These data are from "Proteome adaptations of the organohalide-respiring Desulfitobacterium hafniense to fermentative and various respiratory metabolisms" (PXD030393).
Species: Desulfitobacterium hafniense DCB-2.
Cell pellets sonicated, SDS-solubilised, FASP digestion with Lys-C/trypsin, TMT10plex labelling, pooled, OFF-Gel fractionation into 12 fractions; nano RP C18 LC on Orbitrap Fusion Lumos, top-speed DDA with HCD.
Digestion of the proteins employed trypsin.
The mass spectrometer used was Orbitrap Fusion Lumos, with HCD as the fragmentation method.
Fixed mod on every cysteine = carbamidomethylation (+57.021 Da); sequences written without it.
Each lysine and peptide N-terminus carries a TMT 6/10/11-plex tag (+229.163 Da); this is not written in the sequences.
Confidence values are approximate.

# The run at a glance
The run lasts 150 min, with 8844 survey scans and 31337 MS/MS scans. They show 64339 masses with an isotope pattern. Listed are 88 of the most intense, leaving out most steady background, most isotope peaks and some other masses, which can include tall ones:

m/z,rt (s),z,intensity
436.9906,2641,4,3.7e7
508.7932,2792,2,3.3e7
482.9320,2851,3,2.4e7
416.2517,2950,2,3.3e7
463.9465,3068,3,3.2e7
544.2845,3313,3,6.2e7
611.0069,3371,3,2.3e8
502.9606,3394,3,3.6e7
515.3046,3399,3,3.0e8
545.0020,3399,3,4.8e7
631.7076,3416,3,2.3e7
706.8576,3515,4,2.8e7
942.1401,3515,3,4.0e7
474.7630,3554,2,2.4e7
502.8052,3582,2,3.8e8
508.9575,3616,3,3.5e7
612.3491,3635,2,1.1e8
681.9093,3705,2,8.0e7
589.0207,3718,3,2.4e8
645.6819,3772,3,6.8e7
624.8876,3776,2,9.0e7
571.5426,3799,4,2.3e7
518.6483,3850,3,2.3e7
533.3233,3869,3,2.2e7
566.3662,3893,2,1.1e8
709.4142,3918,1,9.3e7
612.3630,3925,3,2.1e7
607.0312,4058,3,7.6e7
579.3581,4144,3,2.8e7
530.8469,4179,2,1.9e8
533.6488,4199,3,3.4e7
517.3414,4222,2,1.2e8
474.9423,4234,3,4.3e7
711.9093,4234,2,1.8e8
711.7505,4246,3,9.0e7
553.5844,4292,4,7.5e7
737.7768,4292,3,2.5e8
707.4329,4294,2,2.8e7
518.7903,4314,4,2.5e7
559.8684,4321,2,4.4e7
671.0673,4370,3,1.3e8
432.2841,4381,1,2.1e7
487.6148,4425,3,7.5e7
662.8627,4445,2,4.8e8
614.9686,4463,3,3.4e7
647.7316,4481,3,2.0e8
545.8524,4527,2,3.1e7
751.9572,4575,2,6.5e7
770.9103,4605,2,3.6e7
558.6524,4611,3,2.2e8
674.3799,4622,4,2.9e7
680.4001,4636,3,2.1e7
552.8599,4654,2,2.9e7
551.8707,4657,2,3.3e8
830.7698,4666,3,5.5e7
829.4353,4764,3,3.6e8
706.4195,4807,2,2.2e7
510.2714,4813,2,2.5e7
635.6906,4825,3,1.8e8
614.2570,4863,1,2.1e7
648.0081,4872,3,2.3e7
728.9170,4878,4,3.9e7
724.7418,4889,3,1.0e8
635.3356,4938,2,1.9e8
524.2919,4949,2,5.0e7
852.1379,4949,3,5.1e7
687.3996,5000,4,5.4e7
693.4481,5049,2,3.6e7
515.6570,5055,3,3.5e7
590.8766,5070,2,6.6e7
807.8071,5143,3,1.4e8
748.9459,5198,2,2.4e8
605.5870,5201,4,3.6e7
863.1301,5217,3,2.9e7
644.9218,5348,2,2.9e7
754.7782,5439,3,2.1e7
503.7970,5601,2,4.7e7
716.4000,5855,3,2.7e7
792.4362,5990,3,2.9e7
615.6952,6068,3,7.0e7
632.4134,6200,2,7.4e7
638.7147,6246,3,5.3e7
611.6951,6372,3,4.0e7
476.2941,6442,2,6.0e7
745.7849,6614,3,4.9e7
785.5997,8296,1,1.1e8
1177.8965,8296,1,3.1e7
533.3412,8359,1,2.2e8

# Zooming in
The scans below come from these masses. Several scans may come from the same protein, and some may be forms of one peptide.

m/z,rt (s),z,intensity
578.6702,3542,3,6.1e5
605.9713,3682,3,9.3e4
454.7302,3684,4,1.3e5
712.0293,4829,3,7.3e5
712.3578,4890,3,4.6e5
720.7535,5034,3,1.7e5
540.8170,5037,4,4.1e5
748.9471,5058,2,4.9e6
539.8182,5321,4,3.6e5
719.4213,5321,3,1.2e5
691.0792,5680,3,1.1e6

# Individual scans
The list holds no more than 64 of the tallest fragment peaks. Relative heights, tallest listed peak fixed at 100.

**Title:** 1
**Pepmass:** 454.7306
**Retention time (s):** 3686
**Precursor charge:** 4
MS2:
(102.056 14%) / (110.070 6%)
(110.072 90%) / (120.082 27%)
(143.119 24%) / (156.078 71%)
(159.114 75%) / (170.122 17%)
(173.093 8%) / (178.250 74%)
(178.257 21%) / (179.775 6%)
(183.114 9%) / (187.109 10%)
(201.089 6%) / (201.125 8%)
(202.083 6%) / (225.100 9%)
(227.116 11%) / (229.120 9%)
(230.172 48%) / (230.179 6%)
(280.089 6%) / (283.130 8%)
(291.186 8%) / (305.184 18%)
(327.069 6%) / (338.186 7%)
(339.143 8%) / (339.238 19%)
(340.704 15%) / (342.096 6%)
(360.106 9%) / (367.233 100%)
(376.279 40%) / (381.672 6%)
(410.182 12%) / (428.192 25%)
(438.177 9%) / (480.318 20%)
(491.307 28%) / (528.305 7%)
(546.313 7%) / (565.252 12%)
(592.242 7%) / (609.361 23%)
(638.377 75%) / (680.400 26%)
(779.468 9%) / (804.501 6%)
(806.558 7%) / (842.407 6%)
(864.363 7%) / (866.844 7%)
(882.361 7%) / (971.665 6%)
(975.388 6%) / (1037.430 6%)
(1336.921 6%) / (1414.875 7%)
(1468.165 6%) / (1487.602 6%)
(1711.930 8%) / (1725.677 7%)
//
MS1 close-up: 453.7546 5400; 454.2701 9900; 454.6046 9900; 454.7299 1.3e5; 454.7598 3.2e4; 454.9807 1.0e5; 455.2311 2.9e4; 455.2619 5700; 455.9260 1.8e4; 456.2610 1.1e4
Interpretation: HIEAVEDDLHSNAH, probability 99%
Source protein: GntR domain protein (Dhaf_4413, B8FVL6)
Annotation:
156.078 y1
227.116 y2
428.192 y4
565.252 y5
283.130 y5^2
1037.430 y9
367.233 b1
480.318 b2
609.361 b3
305.184 b3^2
680.400 b4
340.704 b4^2
779.468 b5
410.182 y4-18
339.238 a1
338.186 internal LHS
339.143 internal HSN
342.096 internal EDD-18
360.106 internal EDD
102.056 immonium E
110.072 immonium H
230.172 tag ion

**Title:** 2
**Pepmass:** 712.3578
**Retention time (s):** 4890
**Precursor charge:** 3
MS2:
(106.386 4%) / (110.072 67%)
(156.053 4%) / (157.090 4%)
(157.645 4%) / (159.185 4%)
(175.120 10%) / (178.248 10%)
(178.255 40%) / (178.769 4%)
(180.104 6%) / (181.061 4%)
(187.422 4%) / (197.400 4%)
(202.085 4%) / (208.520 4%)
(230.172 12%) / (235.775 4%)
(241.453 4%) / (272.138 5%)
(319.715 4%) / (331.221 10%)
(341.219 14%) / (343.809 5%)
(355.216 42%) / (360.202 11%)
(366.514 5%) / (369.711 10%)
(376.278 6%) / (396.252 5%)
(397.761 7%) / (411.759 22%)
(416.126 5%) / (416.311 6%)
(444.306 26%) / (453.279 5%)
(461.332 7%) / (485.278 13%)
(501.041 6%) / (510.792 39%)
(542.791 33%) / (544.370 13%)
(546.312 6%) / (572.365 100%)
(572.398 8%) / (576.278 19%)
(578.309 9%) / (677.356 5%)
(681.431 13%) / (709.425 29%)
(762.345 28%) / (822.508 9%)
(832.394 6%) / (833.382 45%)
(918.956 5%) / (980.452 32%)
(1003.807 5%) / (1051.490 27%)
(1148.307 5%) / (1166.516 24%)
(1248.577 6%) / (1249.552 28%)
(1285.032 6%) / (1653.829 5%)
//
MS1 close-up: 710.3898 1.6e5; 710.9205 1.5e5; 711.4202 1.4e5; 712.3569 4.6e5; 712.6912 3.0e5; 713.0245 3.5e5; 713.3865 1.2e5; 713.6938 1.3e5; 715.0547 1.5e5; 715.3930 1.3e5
Interpretation: TLQHLM[+15.9949]DAFAGESQ[+0.9840]ANR, probability 98%
Source protein: Rubrerythrin (Dhaf_2295, B8FT92)
Annotation:
175.120 y1
360.202 y3
576.278 y5
762.345 y7
833.382 y8
980.452 y9
1051.490 y10
1166.516 y11
331.221 b1
444.306 b2
572.365 b3
709.425 b4
355.216 b4^2
822.508 b5
411.759 b5^2
485.278 b6^2
542.791 b7^2
578.309 b8^2
272.138 y2-17
1249.552 y12-64
416.311 a2
544.370 a3
681.431 a4
110.072 immonium H
230.172 tag ion

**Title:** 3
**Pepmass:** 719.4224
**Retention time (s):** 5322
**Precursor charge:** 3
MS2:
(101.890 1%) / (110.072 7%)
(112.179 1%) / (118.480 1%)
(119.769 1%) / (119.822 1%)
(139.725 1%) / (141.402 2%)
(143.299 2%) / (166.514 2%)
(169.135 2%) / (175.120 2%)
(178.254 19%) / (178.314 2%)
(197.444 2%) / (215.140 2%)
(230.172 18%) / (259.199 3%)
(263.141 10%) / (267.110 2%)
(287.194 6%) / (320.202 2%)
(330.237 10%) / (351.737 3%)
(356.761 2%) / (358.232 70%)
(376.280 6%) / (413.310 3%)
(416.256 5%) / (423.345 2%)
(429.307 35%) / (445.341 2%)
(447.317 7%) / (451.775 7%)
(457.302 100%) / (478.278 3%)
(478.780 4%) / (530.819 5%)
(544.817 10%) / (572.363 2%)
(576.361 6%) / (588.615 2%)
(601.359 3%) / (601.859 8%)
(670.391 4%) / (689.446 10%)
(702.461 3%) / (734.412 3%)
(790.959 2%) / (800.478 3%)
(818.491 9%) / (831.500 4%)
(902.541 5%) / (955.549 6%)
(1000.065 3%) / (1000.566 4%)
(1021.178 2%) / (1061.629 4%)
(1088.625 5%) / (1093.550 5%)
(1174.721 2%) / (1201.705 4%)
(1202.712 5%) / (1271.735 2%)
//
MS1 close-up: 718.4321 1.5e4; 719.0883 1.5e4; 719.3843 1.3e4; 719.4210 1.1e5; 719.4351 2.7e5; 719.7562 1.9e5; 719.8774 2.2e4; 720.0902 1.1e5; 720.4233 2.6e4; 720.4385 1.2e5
Interpretation: KDEAWLHELEAK, probability 99%
Source protein: Dihydroxy-acid dehydratase (ilvD, B8FU95)
Annotation:
376.280 y1
447.317 y2
576.361 y3
689.446 y4
818.491 y5
955.549 y6
478.278 y6^2
702.461 b2
351.737 b2^2
831.500 b3
416.256 b3^2
902.541 b4
451.775 b4^2
1088.625 b5
544.817 b5^2
1201.705 b6
601.359 b6^2
734.412 b8^2
790.959 b9^2
429.307 y2-18
800.478 y5-18
110.072 immonium H
230.172 tag ion
478.780 y6^2 isotope
1202.712 b6 isotope

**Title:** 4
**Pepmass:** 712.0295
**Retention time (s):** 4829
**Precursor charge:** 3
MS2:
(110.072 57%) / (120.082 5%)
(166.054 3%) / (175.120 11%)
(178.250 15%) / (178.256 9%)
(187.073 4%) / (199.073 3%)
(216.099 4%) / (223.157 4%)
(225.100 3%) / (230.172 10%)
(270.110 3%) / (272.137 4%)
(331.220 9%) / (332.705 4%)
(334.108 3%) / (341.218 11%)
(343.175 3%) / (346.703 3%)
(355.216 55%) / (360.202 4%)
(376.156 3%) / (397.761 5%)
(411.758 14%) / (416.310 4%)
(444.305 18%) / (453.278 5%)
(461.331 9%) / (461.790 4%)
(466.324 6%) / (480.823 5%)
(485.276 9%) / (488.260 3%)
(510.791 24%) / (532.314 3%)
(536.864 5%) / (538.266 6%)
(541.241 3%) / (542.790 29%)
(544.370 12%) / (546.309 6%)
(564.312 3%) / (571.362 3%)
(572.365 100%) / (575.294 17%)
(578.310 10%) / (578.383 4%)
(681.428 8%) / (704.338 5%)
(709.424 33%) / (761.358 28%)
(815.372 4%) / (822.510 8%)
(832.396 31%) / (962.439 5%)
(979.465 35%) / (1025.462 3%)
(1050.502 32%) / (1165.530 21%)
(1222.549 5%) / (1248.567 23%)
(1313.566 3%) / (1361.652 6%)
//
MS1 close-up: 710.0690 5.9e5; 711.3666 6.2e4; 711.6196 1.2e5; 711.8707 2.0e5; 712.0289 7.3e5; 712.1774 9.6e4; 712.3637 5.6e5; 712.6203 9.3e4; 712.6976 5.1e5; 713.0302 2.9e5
Compared with scan 2, the neutral mass is about 0.98 Da lighter. Shared peaks include scan 2's b4^2, b5, b5^2, b6^2, b7^2, b8^2, y1 and y3. Shifted by that mass: that scan's y5 to 575.294, y7 to 761.358, y8 to 832.396, y9 to 979.465, y10 to 1050.502.
Interpretation: TLQHLM[+15.9949]DAFAGESQANR, probability 99%
Source protein: Rubrerythrin (Dhaf_2295, B8FT92)
Annotation:
175.120 y1
360.202 y3
488.260 y4
575.294 y5
704.338 y6
761.358 y7
832.396 y8
979.465 y9
1050.502 y10
1165.530 y11
331.220 b1
444.305 b2
572.365 b3
709.424 b4
355.216 b4^2
822.510 b5
411.758 b5^2
485.276 b6^2
542.790 b7^2
578.310 b8^2
272.137 y2-17
343.175 y3-17
815.372 y8-17
962.439 y9-17
1248.567 y12-64
1361.652 y13-64
346.703 b4-17^2
416.310 a2
544.370 a3
681.428 a4
187.073 internal DA
216.099 internal SQ
334.108 internal M[+15.9949]DA
376.156 internal LM[+15.9949]D
110.072 immonium H
120.082 immonium F
230.172 tag ion

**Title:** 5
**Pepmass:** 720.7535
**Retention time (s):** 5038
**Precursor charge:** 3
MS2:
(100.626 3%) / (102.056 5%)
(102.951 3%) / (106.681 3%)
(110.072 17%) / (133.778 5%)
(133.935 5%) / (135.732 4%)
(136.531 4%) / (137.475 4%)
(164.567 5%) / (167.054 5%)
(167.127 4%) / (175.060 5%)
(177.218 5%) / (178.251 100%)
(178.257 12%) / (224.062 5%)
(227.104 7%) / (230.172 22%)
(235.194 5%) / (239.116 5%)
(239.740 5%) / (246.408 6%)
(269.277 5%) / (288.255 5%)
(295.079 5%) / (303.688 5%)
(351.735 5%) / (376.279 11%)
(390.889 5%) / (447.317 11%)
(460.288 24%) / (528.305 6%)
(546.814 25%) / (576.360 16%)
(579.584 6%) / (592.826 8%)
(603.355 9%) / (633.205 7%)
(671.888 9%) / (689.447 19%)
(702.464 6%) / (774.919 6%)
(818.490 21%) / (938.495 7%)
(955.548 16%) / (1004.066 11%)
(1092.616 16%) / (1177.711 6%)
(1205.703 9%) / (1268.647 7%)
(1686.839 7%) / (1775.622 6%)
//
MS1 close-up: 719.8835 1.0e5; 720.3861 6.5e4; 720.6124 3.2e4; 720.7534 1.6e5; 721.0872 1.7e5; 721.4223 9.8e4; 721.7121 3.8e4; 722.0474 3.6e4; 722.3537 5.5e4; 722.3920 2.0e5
Against scan 3, the neutral mass is about 3.99 Da heavier. Recurring here: scan 3's b2, b2^2, y1, y2, y3, y4, y5 and y6. Moved by the same mass, divided by the ion's charge: scan 3's b5 to 1092.616, b5^2 to 546.814, b6 to 1205.703, b6^2 to 603.355.
Interpretation: KDEAW[+3.9949]LHELEAK, probability 85%
Source protein: Dihydroxy-acid dehydratase (ilvD, B8FU95)
Annotation:
376.279 y1
447.317 y2
576.360 y3
689.447 y4
818.490 y5
955.548 y6
702.464 b2
351.735 b2^2
1092.616 b5
546.814 b5^2
1205.703 b6
603.355 b6^2
671.888 b7^2
1177.711 a6
102.056 immonium E
110.072 immonium H
230.172 tag ion

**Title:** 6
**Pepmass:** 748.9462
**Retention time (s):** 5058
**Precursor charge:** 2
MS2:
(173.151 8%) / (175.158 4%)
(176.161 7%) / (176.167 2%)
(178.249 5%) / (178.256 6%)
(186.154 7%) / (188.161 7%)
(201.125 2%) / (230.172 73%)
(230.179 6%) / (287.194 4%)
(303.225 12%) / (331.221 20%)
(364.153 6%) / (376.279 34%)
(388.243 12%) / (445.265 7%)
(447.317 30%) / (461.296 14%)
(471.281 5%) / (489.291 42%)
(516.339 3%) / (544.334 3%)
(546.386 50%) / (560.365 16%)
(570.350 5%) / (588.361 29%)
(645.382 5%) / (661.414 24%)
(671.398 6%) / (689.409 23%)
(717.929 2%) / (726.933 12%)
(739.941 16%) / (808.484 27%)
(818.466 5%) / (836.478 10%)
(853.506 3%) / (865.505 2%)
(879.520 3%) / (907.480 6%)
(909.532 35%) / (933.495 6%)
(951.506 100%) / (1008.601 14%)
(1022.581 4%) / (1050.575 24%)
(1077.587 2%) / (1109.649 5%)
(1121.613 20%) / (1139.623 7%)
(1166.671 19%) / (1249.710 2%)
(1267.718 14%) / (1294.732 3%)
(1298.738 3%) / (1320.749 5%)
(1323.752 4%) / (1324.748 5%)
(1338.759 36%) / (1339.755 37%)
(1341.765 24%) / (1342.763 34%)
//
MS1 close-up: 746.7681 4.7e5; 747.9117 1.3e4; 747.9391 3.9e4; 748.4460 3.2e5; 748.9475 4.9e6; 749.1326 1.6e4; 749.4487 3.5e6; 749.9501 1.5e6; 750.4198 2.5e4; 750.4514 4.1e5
Interpretation: TGTVTFDVAK, probability 99%
Source protein: Large ribosomal subunit protein uL1 (rplA, B8G1V1)
Annotation:
376.279 y1
447.317 y2
546.386 y3
661.414 y4
808.484 y5
909.532 y6
1008.601 y7
1109.649 y8
1166.671 y9
331.221 b1
388.243 b2
489.291 b3
588.361 b4
689.409 b5
836.478 b6
951.506 b7
1050.575 b8
1121.613 b9
471.281 b3-18
570.350 b4-18
671.398 b5-18
818.466 b6-18
933.495 b7-18
303.225 a1
461.296 a3
560.365 a4
1022.581 a8
739.941 precursor-18^2
201.125 internal TV
364.153 internal TFD
230.172 tag ion

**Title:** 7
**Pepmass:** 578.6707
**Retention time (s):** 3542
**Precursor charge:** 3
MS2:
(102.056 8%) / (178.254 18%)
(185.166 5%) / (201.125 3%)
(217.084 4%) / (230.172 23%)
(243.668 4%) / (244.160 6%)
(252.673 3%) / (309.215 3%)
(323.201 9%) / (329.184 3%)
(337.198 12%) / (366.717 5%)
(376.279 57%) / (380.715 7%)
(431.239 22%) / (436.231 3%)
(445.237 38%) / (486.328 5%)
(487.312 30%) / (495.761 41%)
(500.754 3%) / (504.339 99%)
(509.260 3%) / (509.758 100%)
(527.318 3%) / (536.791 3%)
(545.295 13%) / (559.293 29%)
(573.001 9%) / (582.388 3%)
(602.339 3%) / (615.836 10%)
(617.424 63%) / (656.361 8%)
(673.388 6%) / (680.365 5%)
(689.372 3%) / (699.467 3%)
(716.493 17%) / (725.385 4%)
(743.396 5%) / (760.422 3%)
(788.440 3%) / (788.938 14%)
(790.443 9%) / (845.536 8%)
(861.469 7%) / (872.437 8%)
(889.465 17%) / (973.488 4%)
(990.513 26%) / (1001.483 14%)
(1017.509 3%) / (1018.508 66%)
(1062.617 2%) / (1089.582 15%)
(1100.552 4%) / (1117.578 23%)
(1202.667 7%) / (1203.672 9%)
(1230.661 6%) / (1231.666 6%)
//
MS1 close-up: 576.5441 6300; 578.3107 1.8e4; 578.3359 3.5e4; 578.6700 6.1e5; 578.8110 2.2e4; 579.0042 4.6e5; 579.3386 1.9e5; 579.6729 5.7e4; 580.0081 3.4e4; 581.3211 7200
Interpretation: RGTESEEVIQK, probability 99%
Source protein: Guanylate kinase (gmk, Q24TX4)
Annotation:
376.279 y1
504.339 y2
252.673 y2^2
617.424 y3
309.215 y3^2
716.493 y4
845.536 y5
431.239 y9^3
673.388 b4
337.198 b4^2
760.422 b5
380.715 b5^2
889.465 b6
445.237 b6^2
1018.508 b7
509.758 b7^2
1117.578 b8
559.293 b8^2
1230.661 b9
615.836 b9^2
486.328 y2-18
487.312 y2-17
244.160 y2-17^2
699.467 y4-17
527.318 b3-17
656.361 b4-17
743.396 b5-17
872.437 b6-17
436.231 b6-18^2
1001.483 b7-17
500.754 b7-18^2
1100.552 b8-17
861.469 a6
990.513 a7
1089.582 a8
1202.667 a9
217.084 internal ES
102.056 immonium E
230.172 tag ion
1203.672 a9 isotope
1231.666 b9 isotope

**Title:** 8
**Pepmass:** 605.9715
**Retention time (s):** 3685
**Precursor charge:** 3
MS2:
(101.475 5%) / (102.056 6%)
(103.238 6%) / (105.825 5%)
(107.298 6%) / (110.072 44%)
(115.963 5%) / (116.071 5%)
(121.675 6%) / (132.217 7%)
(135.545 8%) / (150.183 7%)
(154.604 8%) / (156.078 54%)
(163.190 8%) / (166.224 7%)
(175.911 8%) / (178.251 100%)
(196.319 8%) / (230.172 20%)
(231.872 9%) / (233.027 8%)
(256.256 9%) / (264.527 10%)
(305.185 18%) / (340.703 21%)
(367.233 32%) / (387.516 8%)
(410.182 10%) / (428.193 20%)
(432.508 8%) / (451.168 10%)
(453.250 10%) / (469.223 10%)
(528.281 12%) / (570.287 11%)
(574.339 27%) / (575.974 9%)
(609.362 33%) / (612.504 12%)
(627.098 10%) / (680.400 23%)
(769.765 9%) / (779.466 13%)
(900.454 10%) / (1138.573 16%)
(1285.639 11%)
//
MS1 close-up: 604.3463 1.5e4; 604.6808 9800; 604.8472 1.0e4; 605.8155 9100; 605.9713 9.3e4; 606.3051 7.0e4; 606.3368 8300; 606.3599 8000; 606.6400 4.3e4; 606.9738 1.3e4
Same neutral mass as scan 1, at another charge and at about the same time. The peaks in common include that scan's b1, b3, b3^2, b4, b4^2, b5, y1 and y4.
Interpretation: HIEAVEDDLHSNAH, probability 99%
Source protein: GntR domain protein (Dhaf_4413, B8FVL6)
Annotation:
156.078 y1
428.193 y4
367.233 b1
609.362 b3
305.185 b3^2
680.400 b4
340.703 b4^2
779.466 b5
1138.573 b8
410.182 y4-18
102.056 immonium E
110.072 immonium H
230.172 tag ion

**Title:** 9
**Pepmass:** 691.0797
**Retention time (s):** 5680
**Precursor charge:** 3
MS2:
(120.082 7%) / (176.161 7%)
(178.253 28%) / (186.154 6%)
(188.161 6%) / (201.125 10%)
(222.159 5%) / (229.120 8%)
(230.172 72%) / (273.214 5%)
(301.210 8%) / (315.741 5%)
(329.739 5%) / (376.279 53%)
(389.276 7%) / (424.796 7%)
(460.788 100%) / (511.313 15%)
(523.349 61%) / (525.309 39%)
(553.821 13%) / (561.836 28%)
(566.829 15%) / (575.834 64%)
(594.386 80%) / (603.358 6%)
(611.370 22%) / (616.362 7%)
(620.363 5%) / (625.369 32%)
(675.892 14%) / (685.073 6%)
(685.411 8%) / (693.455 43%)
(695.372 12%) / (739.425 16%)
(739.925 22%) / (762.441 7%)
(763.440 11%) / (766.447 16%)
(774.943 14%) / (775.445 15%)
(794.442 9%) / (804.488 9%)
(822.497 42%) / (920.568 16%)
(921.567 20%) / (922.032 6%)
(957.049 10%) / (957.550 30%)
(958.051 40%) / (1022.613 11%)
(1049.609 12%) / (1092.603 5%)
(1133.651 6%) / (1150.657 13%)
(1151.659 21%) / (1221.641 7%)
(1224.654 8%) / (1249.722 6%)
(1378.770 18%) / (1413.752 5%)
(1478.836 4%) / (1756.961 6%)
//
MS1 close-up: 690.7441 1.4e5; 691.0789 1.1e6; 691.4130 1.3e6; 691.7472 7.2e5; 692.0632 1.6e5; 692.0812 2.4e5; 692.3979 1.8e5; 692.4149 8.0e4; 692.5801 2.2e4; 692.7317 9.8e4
Interpretation: AKFDETVEVAFK, probability 99%
Source protein: Large ribosomal subunit protein uL1 (rplA, B8G1V1)
Annotation:
376.279 y1
523.349 y2
594.386 y3
693.455 y4
822.497 y5
921.567 y6
1022.613 y7
1151.659 y8
1413.752 y10
301.210 b1
329.739 b2^2
920.568 b4
460.788 b4^2
1049.609 b5
525.309 b5^2
1150.657 b6
575.834 b6^2
1249.722 b7
625.369 b7^2
1378.770 b8
739.425 b9^2
774.943 b10^2
804.488 y5-18
1133.651 y8-18
566.829 b6-18^2
616.362 b7-18^2
273.214 a1
685.073 precursor-18^3
201.125 internal TV
229.120 internal VE
620.363 internal KFD
120.082 immonium F
230.172 tag ion
685.411 precursor-18^3 isotope
739.925 b9^2 isotope
775.445 b10^2 isotope

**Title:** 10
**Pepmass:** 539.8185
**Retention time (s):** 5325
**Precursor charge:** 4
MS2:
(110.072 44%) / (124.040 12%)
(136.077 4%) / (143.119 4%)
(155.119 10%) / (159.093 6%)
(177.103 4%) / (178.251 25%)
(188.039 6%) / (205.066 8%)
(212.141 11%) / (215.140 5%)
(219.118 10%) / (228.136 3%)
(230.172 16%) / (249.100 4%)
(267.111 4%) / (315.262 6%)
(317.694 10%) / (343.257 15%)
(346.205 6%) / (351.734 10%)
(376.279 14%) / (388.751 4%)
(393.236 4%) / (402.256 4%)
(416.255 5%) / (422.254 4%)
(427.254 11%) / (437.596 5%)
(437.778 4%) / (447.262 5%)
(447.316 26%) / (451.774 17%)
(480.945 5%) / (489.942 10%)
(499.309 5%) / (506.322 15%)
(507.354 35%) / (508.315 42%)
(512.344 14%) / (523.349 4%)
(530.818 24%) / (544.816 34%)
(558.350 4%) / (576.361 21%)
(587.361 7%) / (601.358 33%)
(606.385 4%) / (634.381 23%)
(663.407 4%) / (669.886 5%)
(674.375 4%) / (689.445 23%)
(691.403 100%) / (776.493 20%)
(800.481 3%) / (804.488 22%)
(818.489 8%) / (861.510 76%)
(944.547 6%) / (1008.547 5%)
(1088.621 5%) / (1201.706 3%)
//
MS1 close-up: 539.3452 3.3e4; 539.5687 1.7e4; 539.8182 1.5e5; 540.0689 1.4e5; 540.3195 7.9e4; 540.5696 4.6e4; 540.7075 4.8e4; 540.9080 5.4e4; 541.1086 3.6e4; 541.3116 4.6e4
The same neutral mass as scan 3, at another charge and at about the same time. Recurring here: scan 3's b5^2, b6, b6^2, y1, y2, y3, y4 and y5.
Interpretation: KDEAWLHELEAK, probability 99%
Source protein: Dihydroxy-acid dehydratase (ilvD, B8FU95)
Annotation:
376.279 y1
447.316 y2
576.361 y3
689.445 y4
818.489 y5
351.734 b2^2
416.255 b3^2
451.774 b4^2
1088.621 b5
544.816 b5^2
1201.706 b6
601.358 b6^2
669.886 b7^2
489.942 b8^3
558.350 y3-18
800.481 y5-18
110.072 immonium H
159.093 immonium W
230.172 tag ion

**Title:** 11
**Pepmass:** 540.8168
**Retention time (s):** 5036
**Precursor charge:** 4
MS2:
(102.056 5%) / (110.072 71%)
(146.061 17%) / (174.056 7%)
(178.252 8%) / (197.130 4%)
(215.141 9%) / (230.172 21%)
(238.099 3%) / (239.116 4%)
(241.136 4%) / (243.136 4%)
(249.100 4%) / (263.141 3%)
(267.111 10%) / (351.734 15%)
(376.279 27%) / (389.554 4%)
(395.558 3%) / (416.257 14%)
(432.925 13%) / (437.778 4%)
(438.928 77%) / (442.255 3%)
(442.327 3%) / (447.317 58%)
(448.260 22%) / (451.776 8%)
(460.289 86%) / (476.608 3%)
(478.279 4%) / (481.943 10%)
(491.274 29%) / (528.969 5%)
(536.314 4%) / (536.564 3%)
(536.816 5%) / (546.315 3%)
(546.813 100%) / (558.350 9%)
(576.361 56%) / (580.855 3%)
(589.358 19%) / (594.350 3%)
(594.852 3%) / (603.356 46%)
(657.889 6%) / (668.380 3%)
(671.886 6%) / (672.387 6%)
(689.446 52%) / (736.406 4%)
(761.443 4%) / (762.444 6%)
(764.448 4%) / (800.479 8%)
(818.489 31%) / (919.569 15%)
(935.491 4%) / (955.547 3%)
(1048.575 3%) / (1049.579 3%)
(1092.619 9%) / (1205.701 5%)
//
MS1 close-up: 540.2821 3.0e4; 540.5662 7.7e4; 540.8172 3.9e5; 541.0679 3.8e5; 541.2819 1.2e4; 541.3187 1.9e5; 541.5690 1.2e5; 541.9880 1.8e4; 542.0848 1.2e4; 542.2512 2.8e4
Same neutral mass as scan 5, in a different charge state and at about the same time. Recurring here: scan 5's b6^2, b7^2, y1, y2, y3, y4, y5 and y6.
Interpretation: KDEAW[+3.9949]LHELEAK, probability 90%
Source protein: Dihydroxy-acid dehydratase (ilvD, B8FU95)
Annotation:
376.279 y1
447.317 y2
576.361 y3
689.446 y4
818.489 y5
955.547 y6
478.279 y6^2
351.734 b2^2
416.257 b3^2
451.776 b4^2
1092.619 b5
546.813 b5^2
1205.701 b6
603.356 b6^2
671.886 b7^2
448.260 b7^3
736.406 b8^2
491.274 b8^3
528.969 b9^3
558.350 y3-18
800.479 y5-18
594.350 b6-18^2
536.314 precursor-18^4
536.564 precursor-17^4
215.141 internal EL-28
239.116 internal HE-28
243.136 internal EL
249.100 internal HE-18
267.111 internal HE
102.056 immonium E
110.072 immonium H
230.172 tag ion
536.816 precursor-17^4 isotope
594.852 b6-18^2 isotope
672.387 b7^2 isotope

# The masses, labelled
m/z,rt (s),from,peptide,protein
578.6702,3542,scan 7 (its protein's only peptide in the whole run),RGTESEEVIQK,gmk (rests on one peptide)
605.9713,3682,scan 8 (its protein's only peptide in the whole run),HIEAVEDDLHSNAH,GntR domain protein (B8FVL6) (rests on one peptide)
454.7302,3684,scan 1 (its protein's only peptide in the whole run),HIEAVEDDLHSNAH,GntR domain protein (B8FVL6) (rests on one peptide)
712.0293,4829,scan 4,TLQHLM[+15.9949]DAFAGESQANR,Rubrerythrin (B8FT92)
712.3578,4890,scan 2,TLQHLM[+15.9949]DAFAGESQ[+0.9840]ANR,Rubrerythrin (B8FT92)
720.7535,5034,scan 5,KDEAW[+3.9949]LHELEAK,ilvD
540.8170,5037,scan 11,KDEAW[+3.9949]LHELEAK,ilvD
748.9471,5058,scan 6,TGTVTFDVAK,rplA
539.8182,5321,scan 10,KDEAWLHELEAK,ilvD
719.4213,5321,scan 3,KDEAWLHELEAK,ilvD
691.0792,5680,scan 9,AKFDETVEVAFK,rplA

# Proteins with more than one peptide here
- Scans 6 and 9: 2 peptides of Large ribosomal subunit protein uL1 (rplA, B8G1V1). These scans cover residues 36-47 and 142-151 of its 230 residues.